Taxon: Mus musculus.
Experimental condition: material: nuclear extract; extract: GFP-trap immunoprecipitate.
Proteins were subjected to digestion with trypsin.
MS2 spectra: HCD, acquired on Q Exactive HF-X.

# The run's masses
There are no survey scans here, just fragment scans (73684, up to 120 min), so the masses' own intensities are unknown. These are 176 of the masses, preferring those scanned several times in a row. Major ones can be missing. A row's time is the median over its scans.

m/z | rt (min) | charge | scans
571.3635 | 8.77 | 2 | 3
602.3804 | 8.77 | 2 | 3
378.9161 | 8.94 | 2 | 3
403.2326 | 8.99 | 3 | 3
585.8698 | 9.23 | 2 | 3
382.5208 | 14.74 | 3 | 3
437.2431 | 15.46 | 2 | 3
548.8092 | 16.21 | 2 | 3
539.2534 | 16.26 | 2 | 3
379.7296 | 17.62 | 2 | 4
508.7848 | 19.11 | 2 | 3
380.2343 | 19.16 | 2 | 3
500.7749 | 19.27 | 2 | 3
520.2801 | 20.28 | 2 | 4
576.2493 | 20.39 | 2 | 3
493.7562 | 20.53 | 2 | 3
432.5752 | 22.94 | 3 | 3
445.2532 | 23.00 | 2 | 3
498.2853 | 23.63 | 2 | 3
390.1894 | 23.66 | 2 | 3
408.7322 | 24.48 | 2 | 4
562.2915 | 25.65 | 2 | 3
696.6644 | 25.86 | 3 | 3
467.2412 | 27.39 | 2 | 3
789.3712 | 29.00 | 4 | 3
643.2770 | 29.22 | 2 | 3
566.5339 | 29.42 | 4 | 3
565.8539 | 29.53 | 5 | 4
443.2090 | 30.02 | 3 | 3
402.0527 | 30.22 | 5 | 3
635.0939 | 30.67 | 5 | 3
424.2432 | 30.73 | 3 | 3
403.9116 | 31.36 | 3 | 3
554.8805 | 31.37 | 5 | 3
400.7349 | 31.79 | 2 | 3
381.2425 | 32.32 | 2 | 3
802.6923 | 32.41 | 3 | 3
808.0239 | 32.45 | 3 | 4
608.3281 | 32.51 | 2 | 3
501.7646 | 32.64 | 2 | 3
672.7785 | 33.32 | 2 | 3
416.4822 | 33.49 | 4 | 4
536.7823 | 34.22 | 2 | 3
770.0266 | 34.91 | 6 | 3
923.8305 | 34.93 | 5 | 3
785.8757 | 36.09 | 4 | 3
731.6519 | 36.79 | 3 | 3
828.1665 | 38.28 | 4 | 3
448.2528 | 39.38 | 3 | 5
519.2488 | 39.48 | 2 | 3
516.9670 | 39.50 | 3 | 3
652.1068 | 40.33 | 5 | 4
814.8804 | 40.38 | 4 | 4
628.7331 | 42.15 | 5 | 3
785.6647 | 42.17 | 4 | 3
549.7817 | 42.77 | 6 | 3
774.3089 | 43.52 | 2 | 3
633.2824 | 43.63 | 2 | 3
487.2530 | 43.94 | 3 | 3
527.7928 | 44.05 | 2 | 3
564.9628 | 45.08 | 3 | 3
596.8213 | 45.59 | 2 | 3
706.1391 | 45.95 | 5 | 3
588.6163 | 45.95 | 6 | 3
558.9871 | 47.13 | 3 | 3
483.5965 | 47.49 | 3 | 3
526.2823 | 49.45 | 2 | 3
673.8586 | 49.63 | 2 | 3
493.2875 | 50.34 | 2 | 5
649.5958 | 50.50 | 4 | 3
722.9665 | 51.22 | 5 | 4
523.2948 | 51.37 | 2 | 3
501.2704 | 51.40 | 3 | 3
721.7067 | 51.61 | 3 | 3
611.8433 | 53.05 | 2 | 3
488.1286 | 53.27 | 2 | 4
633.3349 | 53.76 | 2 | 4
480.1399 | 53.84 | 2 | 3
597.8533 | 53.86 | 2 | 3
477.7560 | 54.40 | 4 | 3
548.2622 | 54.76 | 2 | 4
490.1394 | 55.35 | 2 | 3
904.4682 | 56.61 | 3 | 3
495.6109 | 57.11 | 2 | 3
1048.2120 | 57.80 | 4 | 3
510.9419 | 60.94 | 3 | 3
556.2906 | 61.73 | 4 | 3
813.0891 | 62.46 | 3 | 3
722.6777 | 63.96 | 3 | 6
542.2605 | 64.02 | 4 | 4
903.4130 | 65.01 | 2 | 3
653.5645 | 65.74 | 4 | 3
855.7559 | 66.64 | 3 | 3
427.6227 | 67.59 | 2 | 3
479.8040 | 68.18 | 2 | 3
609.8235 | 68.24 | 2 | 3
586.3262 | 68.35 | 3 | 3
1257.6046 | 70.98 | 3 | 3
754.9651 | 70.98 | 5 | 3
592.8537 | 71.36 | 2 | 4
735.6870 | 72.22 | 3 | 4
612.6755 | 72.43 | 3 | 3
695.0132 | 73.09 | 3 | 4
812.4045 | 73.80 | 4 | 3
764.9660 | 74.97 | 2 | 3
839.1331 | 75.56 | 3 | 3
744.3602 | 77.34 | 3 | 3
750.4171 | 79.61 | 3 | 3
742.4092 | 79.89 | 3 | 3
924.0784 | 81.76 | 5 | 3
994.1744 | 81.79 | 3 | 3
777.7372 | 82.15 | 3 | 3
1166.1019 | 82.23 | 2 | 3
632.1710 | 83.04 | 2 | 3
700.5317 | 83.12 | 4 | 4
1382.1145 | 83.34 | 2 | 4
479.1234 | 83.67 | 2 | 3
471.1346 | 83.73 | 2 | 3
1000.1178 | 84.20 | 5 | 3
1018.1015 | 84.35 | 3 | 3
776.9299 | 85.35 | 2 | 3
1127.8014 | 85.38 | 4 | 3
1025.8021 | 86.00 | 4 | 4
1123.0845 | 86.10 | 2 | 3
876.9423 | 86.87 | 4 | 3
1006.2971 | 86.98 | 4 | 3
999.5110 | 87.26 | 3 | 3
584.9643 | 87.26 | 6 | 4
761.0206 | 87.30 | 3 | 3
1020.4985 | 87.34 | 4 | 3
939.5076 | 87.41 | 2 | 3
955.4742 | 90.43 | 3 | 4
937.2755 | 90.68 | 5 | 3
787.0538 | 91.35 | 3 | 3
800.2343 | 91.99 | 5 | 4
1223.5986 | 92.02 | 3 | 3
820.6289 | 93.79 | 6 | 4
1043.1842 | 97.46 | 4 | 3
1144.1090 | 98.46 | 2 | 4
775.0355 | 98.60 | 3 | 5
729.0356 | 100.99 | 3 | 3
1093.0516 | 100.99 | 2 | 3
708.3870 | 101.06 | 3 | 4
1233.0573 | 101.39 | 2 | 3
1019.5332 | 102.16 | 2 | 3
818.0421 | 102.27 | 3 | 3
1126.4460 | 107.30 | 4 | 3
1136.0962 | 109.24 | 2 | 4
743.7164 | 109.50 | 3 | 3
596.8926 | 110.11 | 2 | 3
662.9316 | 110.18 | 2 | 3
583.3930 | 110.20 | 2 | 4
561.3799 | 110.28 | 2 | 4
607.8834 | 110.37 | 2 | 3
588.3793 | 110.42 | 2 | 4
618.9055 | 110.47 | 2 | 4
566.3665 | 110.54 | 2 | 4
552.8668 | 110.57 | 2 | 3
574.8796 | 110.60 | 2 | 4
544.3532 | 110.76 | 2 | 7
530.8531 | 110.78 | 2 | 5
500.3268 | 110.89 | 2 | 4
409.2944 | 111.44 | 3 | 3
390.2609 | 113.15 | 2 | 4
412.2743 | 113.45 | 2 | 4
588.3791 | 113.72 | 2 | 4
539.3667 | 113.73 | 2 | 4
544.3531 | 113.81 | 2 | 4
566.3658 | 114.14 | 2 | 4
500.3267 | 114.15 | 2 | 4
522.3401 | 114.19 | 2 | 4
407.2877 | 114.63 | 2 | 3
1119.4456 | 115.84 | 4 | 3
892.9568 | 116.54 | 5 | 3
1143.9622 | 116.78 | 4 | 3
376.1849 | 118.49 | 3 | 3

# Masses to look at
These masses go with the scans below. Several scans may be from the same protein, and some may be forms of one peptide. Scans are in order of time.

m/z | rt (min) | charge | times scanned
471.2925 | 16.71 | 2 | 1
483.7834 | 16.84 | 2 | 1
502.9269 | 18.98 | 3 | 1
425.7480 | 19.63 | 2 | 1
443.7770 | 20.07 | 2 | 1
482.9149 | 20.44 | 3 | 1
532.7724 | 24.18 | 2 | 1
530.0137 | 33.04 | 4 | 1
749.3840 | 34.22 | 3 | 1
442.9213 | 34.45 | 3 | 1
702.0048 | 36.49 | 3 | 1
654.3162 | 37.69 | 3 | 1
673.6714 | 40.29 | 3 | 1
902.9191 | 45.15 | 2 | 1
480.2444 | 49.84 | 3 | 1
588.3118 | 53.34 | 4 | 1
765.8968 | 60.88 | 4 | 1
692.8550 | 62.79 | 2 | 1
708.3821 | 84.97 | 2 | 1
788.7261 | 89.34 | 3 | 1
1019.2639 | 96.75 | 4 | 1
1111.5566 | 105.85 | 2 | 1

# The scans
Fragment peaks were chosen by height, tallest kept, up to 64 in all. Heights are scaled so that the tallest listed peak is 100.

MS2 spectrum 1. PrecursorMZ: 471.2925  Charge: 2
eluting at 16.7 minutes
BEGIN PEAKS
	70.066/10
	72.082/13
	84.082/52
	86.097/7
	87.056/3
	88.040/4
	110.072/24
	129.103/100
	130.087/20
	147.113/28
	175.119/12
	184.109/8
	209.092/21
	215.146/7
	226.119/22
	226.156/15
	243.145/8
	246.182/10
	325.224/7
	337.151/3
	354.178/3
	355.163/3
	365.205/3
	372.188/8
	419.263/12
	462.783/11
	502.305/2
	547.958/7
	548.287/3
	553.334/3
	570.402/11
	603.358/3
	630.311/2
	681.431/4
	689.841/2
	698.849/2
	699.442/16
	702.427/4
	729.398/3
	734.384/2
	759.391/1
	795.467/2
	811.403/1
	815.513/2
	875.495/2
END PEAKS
Peptide: NKEVPKVK, strong
Peak labels: 70.066 Imm-P, 72.082 Imm-V, 84.082 Imm-K-NH3, 87.056 a1, 129.103 y1-H2O, 130.087 y1-NH3, 147.113 y1, 226.119 b2-NH3, 243.145 b2, 246.182 y2, 325.224 VPK internal, 354.178 b3-H2O, 355.163 b3-NH3, 372.188 b3, 462.783 prec-NH3++, 570.402 y5, 681.431 y6-H2O, 699.442 y6, 795.467 b7

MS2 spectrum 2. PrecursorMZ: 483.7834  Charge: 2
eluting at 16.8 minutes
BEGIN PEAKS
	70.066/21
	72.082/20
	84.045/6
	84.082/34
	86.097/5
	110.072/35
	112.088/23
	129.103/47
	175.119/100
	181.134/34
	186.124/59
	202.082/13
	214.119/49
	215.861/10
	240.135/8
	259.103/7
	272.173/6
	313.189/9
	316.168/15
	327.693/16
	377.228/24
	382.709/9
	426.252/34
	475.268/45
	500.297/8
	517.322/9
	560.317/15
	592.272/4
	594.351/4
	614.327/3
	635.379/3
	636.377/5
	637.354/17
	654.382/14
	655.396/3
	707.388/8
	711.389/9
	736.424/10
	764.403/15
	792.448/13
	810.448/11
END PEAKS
Peptide: NVVHSVRR, strong
Peak labels: 72.082 Imm-V, 110.072 Imm-H, 112.088 Imm-R-NH3, 175.119 y1, 186.124 a2, 214.119 b2, 313.189 b3, 327.693 y5++, 377.228 y6++, 475.268 prec-NH3++, 500.297 y4-NH3, 517.322 y4, 636.377 y5-H2O, 637.354 y5-NH3, 654.382 y5, 736.424 y6-NH3, 792.448 b7

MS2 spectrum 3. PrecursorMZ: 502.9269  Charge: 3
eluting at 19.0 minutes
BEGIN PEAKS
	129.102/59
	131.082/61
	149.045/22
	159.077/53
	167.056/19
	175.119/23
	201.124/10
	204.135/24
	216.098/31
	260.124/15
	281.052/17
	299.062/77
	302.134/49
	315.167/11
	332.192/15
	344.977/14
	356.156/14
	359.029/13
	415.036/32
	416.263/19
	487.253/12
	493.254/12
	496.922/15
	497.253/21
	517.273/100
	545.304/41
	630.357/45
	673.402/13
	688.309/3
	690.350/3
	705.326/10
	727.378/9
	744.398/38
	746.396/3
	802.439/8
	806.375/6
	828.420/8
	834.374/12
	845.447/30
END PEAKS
Peptide: QREYQEKEIQR, very strong
Peak labels: 175.119 y1, 416.263 y3, 496.922 prec-H2O+++, 497.253 prec-NH3+++, 545.304 y4, 673.402 y5, 688.309 b5-NH3, 705.326 b5, 802.439 y6, 806.375 a6, 834.374 b6
Looks chimeric with: SATNLGQQGK/2 at m/z 502.26, with 159.077 b2, 204.135 y2, 260.124 b3, 332.192 y3, 487.253 b5, 517.273 y5, 630.357 y6, 744.398 y7, 845.447 y8

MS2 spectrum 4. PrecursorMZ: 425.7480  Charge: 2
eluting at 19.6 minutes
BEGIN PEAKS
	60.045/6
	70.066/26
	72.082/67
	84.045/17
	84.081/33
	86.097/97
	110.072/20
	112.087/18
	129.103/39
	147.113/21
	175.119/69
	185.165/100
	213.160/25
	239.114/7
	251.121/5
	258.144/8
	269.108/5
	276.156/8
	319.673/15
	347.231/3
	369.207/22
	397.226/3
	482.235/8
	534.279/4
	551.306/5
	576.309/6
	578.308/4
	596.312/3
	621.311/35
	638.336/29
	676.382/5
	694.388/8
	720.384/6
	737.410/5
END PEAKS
Peptide: LVSGYRR, strong
Peak labels: 60.045 Imm-S, 72.082 Imm-V, 86.097 Imm-L/I, 112.087 Imm-R-NH3, 175.119 y1, 185.165 a2, 213.160 b2, 276.156 y4++, 319.673 y5++, 369.207 y6++, 534.279 y4-NH3, 551.306 y4, 621.311 y5-NH3, 638.336 y5, 676.382 b6, 720.384 y6-NH3, 737.410 y6

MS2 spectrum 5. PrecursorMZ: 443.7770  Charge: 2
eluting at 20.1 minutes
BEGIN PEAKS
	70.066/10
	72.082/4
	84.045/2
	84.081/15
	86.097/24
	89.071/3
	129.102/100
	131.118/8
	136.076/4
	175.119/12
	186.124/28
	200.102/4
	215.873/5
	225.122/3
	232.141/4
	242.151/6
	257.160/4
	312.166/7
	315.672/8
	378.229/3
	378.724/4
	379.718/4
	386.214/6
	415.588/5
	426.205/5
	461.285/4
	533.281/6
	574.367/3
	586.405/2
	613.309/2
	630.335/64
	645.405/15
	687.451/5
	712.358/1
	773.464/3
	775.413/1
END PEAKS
Peptide: IQAITGKR, very strong
Peak labels: 84.045 Imm-Q-NH3, 84.081 Imm-K-NH3, 86.097 Imm-L/I, 175.119 y1, 225.122 b2-NH3, 242.151 b2, 378.229 y7-H2O++, 378.724 y7-NH3++, 461.285 y4, 574.367 y5, 645.405 y6, 773.464 y7

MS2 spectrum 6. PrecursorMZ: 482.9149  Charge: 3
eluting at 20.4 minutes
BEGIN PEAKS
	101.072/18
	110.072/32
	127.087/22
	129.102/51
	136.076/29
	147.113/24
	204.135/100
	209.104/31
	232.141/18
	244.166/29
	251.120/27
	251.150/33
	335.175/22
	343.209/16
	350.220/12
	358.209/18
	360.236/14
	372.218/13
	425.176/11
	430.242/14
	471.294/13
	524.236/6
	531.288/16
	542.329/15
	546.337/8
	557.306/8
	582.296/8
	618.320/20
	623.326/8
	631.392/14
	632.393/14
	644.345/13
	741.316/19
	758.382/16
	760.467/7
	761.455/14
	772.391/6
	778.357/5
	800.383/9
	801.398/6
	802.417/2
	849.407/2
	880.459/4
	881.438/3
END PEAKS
Peptide: RELTGSNASTSPAR, strong
Peak labels: 343.209 y3, 430.242 y4, 531.288 y5, 557.306 b5, 618.320 y6, 644.345 b6, 758.382 b7

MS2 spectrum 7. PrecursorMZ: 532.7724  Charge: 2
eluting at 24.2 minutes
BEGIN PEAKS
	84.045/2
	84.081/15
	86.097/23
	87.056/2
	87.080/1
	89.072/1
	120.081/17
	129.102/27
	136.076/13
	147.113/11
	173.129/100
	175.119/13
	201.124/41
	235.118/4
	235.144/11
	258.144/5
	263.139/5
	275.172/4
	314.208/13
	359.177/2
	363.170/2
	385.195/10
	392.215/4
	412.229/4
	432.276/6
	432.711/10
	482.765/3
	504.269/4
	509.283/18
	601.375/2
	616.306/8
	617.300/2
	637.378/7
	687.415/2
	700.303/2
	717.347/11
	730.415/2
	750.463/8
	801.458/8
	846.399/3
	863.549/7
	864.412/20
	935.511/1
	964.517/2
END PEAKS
Peptide: SIFTSHSSAK, very strong
Peak labels: 84.081 Imm-K-NH3, 86.097 Imm-L/I, 120.081 Imm-F, 129.102 y1-H2O, 147.113 y1, 173.129 a2, 201.124 b2, 359.177 y7++, 392.215 y4, 432.711 y8++, 616.306 y6, 717.347 y7, 846.399 y8-H2O, 864.412 y8
Looks chimeric with: SLLLKPHQK/2 at m/z 532.33, with 275.172 y2, 314.208 b3, 412.229 y3, 509.283 y4, 637.378 y5, 750.463 y6, 863.549 y7

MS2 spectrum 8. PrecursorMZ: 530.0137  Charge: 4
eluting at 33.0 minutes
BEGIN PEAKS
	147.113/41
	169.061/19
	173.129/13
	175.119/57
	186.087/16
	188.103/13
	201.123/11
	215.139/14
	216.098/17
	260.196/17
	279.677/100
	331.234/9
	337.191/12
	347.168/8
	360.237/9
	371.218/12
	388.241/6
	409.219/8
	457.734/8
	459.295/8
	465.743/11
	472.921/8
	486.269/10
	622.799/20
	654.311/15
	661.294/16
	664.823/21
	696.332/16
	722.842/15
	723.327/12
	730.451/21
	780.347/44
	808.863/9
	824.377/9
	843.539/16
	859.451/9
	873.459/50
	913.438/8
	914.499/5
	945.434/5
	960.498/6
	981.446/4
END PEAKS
Peptide: RTGRPEVMMEGAEDGLGRR, very strong
Peak labels: 175.119 y1, 279.677 y5++, 337.191 y6++, 371.218 y3-NH3, 388.241 y3, 465.743 y9++, 622.799 b11++, 654.311 y18+++, 661.294 y12++, 722.842 b13++, 780.347 b14++, 808.863 b15++, 873.459 y8, 913.438 y9-NH3

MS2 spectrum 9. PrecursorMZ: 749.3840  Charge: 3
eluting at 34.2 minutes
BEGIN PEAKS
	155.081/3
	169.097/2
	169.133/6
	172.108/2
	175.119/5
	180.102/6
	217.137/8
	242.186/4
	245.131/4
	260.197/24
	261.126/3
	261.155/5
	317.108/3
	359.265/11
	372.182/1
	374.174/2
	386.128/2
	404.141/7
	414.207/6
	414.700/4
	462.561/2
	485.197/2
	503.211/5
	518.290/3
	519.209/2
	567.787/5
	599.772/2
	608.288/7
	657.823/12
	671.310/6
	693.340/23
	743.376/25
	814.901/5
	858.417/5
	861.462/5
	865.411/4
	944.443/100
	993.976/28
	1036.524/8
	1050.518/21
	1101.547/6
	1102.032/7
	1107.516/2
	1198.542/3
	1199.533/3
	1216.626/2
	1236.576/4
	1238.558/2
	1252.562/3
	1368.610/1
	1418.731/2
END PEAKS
Peptide: ARADREETTGGAVAVSGSGDVLK, strong
Peak labels: 242.186 y2-H2O, 260.197 y2, 317.108 GSGD internal, 359.265 y3, 414.207 b4, 414.700 b7++, 599.772 b12-NH3++, 608.288 b12++, 657.823 b13++, 693.340 b14++, 743.376 prec-H2O+++, 814.901 b17++, 858.417 b18++, 861.462 y9, 944.443 b20++, 993.976 b21++, 1050.518 b22++, 1198.542 b12-NH3

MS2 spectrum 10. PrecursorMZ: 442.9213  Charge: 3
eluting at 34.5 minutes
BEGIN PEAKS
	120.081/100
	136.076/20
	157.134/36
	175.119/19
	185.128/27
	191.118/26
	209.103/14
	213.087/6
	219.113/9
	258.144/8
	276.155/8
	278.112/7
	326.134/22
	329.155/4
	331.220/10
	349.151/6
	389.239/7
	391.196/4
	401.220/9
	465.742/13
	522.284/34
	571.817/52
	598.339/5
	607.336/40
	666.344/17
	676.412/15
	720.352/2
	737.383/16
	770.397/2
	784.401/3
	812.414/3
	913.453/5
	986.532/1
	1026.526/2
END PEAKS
Peptide: LAVLEQNVERR, very strong
Peak labels: 157.134 a2, 175.119 y1, 185.128 b2, 331.220 y2, 401.220 y6++, 465.742 y7++, 522.284 y8++, 571.817 y9++, 607.336 y10++, 784.401 y6-NH3, 913.453 y7-NH3, 1026.526 y8-NH3

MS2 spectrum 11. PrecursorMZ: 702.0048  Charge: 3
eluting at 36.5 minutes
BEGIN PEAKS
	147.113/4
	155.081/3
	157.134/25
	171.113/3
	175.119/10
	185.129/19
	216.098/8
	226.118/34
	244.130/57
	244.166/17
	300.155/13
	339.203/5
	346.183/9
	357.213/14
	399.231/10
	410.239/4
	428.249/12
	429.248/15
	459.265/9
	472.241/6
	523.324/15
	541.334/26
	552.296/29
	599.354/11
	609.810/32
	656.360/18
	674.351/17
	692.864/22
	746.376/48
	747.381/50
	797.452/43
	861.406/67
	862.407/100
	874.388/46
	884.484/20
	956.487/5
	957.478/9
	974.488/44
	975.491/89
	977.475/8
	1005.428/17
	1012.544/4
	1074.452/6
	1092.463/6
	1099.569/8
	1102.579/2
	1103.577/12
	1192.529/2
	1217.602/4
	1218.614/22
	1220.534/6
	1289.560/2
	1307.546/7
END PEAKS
Peptide: RLSGDSEEMSQSPTGLGQPK, strong
Peak labels: 147.113 y1, 244.166 y2, 399.231 y8++, 429.248 y4, 599.354 y6, 797.452 y8, 874.388 b8, 884.484 y9, 1005.428 b9, 1012.544 y10, 1074.452 b10-H2O, 1092.463 b10, 1099.569 y11, 1192.529 a11, 1220.534 b11, 1289.560 b12-H2O, 1307.546 b12

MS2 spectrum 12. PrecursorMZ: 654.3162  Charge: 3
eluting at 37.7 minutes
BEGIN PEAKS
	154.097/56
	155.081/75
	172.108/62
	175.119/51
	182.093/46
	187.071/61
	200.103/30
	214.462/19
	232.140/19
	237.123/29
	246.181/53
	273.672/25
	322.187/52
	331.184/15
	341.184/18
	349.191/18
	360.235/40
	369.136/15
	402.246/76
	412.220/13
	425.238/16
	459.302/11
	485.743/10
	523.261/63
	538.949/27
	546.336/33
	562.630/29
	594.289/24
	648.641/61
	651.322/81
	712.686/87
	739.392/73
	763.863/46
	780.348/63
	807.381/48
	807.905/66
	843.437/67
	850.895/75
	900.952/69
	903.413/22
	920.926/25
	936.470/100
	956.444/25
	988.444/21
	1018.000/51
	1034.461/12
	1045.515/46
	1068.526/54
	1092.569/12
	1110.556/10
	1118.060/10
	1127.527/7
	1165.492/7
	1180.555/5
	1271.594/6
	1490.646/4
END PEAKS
Relative to scan 8, this peptide measures about 156.10 Da lighter. Shared peaks include that scan's b14++ and y1. Moved by the same mass: that scan's y3 to 232.140 (y2 here).
Peptide: RTGRPEVMMEGAEDGLGR, very strong
Peak labels: 175.119 y1, 232.140 y2, 349.191 b6++, 402.246 y4, 594.289 b10++, 648.641 prec-NH3+++, 780.348 b14++, 903.413 y9, 1034.461 y10, 1165.492 y11, 1490.646 y14

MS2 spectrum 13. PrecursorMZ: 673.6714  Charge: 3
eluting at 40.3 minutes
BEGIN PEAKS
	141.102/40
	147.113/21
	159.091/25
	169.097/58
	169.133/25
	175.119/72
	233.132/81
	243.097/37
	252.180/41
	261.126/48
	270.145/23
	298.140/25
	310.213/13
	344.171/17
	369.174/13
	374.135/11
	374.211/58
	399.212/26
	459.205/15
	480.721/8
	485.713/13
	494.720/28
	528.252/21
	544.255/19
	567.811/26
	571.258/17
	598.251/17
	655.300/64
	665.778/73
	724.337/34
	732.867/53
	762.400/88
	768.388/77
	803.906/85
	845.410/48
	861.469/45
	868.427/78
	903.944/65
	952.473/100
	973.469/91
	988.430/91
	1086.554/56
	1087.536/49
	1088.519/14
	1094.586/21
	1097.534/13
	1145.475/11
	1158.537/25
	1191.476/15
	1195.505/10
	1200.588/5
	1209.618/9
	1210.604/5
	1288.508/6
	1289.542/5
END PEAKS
Against scan 9, this peptide measures about 227.14 Da lighter. The peaks in common include that scan's y9. Moved by the same mass, divided by the ion's charge: that scan's b12++ to 494.720 (b10++ here), b13++ to 544.255 (b11++ here).
Peptide: ADREETTGGAVAVSGSGDVLK, strong
Peak labels: 147.113 y1, 459.205 b9++, 485.713 b10-H2O++, 494.720 b10++, 544.255 b11++, 571.258 b12-NH3++, 762.400 y8, 861.469 y9, 988.430 b10, 1158.537 b12

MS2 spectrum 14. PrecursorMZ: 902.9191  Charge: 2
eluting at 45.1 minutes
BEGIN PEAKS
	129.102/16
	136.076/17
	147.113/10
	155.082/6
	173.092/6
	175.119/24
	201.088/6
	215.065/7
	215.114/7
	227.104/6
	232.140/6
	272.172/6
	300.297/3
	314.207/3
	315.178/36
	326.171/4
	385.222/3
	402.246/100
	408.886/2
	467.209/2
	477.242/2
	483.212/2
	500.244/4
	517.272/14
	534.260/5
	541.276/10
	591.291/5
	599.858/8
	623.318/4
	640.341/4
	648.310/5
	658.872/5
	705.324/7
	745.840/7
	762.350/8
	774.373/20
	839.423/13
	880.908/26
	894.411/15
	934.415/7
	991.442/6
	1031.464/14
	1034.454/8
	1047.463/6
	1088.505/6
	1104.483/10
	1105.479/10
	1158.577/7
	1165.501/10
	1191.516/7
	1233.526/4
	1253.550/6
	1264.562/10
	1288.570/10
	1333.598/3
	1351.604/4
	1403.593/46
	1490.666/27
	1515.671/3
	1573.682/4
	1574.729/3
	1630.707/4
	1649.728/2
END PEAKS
Against scan 12, the neutral mass is about 156.10 Da lighter. Recurring here: that scan's y1, y2, y4, y10, y11 and y14.
Peptide: TGRPEVMMEGAEDGLGR, very strong
Peak labels: 173.092 AE-CO internal, 175.119 y1, 201.088 AE internal, 215.114 y2-NH3, 227.104 PE internal, 232.140 y2, 315.178 b3, 326.171 PEV internal, 385.222 y4-NH3, 402.246 y4, 500.244 y5-NH3, 517.272 y5, 541.276 b5, 623.318 b6-NH3, 640.341 b6, 745.840 y14++, 774.373 y8, 894.411 prec-NH3++, 1031.464 b9, 1034.454 y10, 1088.505 b10, 1165.501 y11, 1264.562 y12, 1288.570 b12, 1403.593 b13, 1490.666 y14, 1573.682 b15, 1630.707 b16

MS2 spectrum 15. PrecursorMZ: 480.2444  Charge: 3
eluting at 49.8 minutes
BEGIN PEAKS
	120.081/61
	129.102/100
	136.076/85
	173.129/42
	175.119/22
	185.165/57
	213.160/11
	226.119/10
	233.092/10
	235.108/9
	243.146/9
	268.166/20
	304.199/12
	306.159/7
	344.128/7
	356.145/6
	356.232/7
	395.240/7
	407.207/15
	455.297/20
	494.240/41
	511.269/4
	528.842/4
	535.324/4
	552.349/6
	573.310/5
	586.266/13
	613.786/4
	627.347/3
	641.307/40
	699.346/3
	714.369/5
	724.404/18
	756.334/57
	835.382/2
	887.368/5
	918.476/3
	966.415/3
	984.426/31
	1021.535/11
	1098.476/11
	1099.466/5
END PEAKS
Peptide: VIKNPMDFSTMR, very strong
Peak labels: 120.081 Imm-F, 175.119 y1, 185.165 a2, 213.160 b2, 235.108 FS internal, 243.146 KN internal, 268.166 b5-NH3++, 306.159 y2, 344.128 PMD internal, 356.232 IKN internal, 407.207 y3, 455.297 b4, 494.240 y4, 535.324 b5-NH3, 552.349 b5, 613.786 y10++, 641.307 y5, 756.334 y6, 887.368 y7, 966.415 y8-H2O, 984.426 y8, 1098.476 y9

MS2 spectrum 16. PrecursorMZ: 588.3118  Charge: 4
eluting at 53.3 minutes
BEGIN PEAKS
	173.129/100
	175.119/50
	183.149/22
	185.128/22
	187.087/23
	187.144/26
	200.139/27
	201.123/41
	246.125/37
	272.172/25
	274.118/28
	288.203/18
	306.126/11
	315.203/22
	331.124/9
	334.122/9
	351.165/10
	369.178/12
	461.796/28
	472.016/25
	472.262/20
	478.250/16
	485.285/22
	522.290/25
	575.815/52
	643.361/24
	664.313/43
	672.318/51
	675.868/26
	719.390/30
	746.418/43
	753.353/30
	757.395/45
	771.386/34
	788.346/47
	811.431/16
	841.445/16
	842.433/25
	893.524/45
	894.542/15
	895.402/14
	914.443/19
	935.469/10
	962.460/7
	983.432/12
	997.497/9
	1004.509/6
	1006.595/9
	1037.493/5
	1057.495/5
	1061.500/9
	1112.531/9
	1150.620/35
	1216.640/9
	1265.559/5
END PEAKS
Peptide: KEGEIDVAASSIPELERHIEK, strong
Peak labels: 575.815 y9++, 672.318 b6, 675.868 y11++, 719.390 y12++, 771.386 b7, 811.431 y6, 842.433 b8, 1150.620 y9

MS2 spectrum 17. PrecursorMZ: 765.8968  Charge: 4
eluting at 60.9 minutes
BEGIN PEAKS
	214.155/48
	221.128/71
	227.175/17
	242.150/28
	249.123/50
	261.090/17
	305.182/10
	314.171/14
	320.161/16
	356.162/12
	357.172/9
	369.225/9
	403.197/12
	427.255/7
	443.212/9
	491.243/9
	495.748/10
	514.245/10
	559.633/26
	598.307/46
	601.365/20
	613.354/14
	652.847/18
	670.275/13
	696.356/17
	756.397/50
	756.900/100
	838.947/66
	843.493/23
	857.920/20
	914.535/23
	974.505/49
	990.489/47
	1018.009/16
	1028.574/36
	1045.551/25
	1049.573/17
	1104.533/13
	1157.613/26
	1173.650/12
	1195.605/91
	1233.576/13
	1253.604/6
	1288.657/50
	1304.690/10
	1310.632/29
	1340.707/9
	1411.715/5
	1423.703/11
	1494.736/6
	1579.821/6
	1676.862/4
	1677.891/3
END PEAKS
Peptide: ALEEALSIQASPSSPPAAFGSPEGVGGHLRK, strong
Peak labels: 314.171 b3, 443.212 b4, 514.245 b5, 559.633 y17+++, 696.356 b7-H2O, 838.947 y17++, 974.505 y20++, 1018.009 y21++, 1049.573 y10, 1340.707 y13, 1579.821 y16, 1676.862 y17
Looks chimeric with: TFATYGYALDPSLDNHQVSAK/3 at m/z 766.71, with 249.123 b2, 305.182 y3, 320.161 b3, 1195.605 y11, 1310.632 y12, 1423.703 y13

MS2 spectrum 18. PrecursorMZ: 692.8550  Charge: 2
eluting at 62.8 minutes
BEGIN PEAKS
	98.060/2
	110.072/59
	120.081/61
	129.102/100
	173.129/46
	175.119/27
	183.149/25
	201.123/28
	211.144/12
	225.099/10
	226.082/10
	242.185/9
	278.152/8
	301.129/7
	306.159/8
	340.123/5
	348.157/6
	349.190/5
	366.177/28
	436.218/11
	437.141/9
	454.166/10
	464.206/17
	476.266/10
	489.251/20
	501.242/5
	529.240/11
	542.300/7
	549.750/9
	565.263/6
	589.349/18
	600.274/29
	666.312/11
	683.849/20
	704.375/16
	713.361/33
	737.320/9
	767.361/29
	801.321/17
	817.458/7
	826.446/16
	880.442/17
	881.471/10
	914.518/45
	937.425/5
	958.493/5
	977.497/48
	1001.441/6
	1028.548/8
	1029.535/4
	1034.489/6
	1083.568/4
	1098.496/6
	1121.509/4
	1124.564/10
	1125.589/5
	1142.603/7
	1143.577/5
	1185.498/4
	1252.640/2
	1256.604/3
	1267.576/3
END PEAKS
Peptide: QNNNPLDLAVMR, very strong
Peak labels: 175.119 y1, 225.099 b2-H2O, 226.082 b2-NH3, 306.159 y2, 340.123 b3-NH3, 454.166 b4-NH3, 476.266 y4, 589.349 y5, 683.849 prec-H2O++, 704.375 y6, 817.458 y7, 914.518 y8, 1028.548 y9, 1125.589 y10-NH3, 1142.603 y10

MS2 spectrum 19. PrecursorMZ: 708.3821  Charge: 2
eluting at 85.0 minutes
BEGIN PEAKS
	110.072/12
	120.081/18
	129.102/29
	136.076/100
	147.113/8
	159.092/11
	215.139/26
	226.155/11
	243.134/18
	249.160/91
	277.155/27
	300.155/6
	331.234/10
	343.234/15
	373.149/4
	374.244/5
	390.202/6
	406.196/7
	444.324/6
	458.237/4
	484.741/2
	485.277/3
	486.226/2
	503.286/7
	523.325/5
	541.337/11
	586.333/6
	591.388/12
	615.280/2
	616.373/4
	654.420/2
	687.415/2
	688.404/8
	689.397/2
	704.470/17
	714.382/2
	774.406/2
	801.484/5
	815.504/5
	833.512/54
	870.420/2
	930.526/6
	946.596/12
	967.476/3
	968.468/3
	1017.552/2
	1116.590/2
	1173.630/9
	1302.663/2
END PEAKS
Peptide: LEGWELFPTPKV, very strong
Peak labels: 120.081 Imm-F, 159.092 Imm-W, 215.139 a2, 243.134 b2, 300.155 b3, 343.234 y3, 373.149 EGW internal, 390.202 ELF internal, 458.237 a4, 486.226 b4, 523.325 y5-H2O, 541.337 y5, 615.280 b5, 688.404 y6, 801.484 y7, 930.526 y8, 1116.590 y9, 1173.630 y10, 1302.663 y11

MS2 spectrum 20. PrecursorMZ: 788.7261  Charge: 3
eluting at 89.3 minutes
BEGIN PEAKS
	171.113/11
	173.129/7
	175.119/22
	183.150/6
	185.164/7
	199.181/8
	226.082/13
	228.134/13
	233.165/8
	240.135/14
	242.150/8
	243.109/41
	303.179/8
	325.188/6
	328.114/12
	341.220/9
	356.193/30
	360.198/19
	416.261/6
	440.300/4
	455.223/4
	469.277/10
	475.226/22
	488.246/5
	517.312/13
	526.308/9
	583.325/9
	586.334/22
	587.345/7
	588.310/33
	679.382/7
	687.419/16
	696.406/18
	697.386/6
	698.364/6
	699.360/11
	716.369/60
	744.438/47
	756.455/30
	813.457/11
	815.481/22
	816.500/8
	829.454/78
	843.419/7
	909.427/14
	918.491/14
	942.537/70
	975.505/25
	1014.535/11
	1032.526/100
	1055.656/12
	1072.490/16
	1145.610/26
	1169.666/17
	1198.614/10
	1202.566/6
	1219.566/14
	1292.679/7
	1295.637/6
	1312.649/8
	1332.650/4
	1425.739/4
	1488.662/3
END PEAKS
Peptide: EKPDDPLNYFIGGCAGGLTLGAR, very strong
Peak labels: 175.119 y1, 228.134 IGG internal, 240.135 b2-H2O, 242.150 LGA internal, 303.179 y3, 325.188 PLN internal, 328.114 PDD internal, 416.261 y4, 455.223 b8++, 517.312 y5, 687.419 y7, 744.438 y8, 815.481 y9, 909.427 b8, 918.491 y10, 975.505 y11, 1032.526 y12, 1072.490 b9, 1145.610 y13, 1219.566 b10, 1292.679 y14, 1332.650 b11

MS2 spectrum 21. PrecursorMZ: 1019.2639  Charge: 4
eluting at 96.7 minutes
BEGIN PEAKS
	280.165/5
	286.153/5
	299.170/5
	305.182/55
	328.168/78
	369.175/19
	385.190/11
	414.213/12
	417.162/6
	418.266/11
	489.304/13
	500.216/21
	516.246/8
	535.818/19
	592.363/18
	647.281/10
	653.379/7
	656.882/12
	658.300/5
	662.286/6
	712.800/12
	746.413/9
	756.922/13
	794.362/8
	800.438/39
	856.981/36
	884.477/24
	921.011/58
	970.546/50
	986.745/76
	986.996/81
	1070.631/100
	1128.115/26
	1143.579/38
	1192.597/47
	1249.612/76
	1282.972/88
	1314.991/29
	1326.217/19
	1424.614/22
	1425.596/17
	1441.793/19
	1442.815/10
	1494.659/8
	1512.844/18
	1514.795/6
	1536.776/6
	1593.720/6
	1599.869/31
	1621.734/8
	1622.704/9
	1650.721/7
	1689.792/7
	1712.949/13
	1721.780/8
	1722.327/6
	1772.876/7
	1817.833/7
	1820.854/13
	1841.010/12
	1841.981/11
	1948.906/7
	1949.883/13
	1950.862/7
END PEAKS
Peptide: MPVGDFFEERDTPEGLQWVQLSAEEIPSRIQAITGK, very strong
Peak labels: 286.153 ER internal, 299.170 GLQ internal, 305.182 y3, 328.168 b3, 369.175 PVGD internal, 385.190 b4, 414.213 QWV internal, 417.162 SAEE internal, 418.266 y4, 489.304 y5, 500.216 b5, 516.246 PVGDF internal, 535.818 y10++, 592.363 y11++, 647.281 b6, 656.882 y12++, 662.286 b11++, 756.922 y14++, 794.362 b7, 800.438 y15++, 856.981 y16++, 921.011 y17++, 970.546 y18++, 1070.631 y10, 1249.612 y33+++, 1314.991 y35+++, 1424.614 b12, 1441.793 y13, 1512.844 y14, 1599.869 y15, 1622.704 a14, 1650.721 b14, 1712.949 y16, 1841.010 y17

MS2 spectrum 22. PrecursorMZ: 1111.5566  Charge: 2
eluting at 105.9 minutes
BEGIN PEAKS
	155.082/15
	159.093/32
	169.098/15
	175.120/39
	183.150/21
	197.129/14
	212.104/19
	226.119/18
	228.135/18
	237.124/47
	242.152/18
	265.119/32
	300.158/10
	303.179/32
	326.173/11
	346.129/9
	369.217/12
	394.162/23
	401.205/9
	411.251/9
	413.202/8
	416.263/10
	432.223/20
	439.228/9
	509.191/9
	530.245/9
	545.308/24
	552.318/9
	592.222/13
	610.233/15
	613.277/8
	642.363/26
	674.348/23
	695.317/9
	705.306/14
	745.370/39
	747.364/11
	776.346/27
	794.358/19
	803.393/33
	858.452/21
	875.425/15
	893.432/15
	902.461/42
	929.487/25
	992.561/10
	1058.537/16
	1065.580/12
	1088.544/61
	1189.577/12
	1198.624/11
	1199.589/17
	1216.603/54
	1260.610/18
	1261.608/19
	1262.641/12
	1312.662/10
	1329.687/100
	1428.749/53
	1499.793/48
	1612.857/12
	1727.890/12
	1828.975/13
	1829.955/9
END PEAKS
Peptide: TYETDLAVLQWVEELEQR, very strong
Peak labels: 159.093 Imm-W, 175.120 y1, 237.124 a2, 242.152 LQ internal, 265.119 b2, 300.158 DLA internal, 303.179 y2, 394.162 b3, 401.205 TDLA internal, 432.223 y3, 509.191 YETD internal, 545.308 y4, 592.222 b5-H2O, 610.233 b5, 674.348 y5, 705.306 b6-H2O, 776.346 b7-H2O, 794.358 b7, 803.393 y6, 875.425 b8-H2O, 893.432 b8, 902.461 y7, 1088.544 y8, 1199.589 y9-NH3, 1216.603 y9, 1312.662 y10-NH3, 1329.687 y10, 1428.749 y11, 1499.793 y12, 1612.857 y13, 1727.890 y14, 1828.975 y15

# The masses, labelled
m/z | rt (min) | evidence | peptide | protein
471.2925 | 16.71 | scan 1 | NKEVPKVK | Baz2a
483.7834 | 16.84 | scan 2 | NVVHSVRR | Baz2a
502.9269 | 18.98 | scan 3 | QREYQEKEIQR | Tnip1
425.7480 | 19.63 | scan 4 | LVSGYRR | Baz2a
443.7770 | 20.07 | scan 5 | IQAITGKR | Baz2a
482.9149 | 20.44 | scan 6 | RELTGSNASTSPAR | Baz2a
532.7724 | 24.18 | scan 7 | SIFTSHSSAK | Rtf2
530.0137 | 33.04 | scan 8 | RTGRPEVMMEGAEDGLGRR | Baz2a
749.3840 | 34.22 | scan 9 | ARADREETTGGAVAVSGSGDVLK | Baz2a
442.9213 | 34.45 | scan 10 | LAVLEQNVERR | Baz2a
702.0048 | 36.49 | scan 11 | RLSGDSEEMSQSPTGLGQPK | Baz2a
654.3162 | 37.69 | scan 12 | RTGRPEVMMEGAEDGLGR | Baz2a
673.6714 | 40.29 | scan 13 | ADREETTGGAVAVSGSGDVLK | Baz2a
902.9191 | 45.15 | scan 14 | TGRPEVMMEGAEDGLGR | Baz2a
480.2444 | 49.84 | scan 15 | VIKNPMDFSTMR | Baz2a
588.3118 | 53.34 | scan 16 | KEGEIDVAASSIPELERHIEK | Baz2a
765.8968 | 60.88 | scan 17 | ALEEALSIQASPSSPPAAFGSPEGVGGHLRK | Tnip1
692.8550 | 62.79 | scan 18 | QNNNPLDLAVMR | Baz2a
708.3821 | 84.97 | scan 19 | LEGWELFPTPKV | Ndufa11
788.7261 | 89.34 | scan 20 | EKPDDPLNYFIGGCAGGLTLGAR | Ndufa11
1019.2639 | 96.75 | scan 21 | MPVGDFFEERDTPEGLQWVQLSAEEIPSRIQAITGK | Baz2a
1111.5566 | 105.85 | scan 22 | TYETDLAVLQWVEELEQR | Baz2a

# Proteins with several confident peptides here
- Scans 1, 2, 4, 5, 6, 8, 9, 10, 11, 12, 13, 14, 15, 16, 18, 21 and 22: 17 peptides of Bromodomain adjacent to zinc finger domain protein 2A (Baz2a, Q91YE5). These scans cover residues 513-535, 592-599, 608-644, 655-662, 1014-1032, 1063-1083, 1164-1177, 1372-1391, 1496-1513, 1564-1586 and 1810-1828 of its 1889 residues.
- Scans 3 and 17: 2 peptides of TNFAIP3-interacting protein 1 (Tnip1, Q9WUU8). These scans cover residues 421-431 and 435-465 of its 647 residues.
- Scans 19 and 20: 2 peptides of NADH dehydrogenase [ubiquinone] 1 alpha subcomplex subunit 11 (Ndufa11, Q9D8B4). These scans cover residues 82-104 and 130-141 of its 141 residues.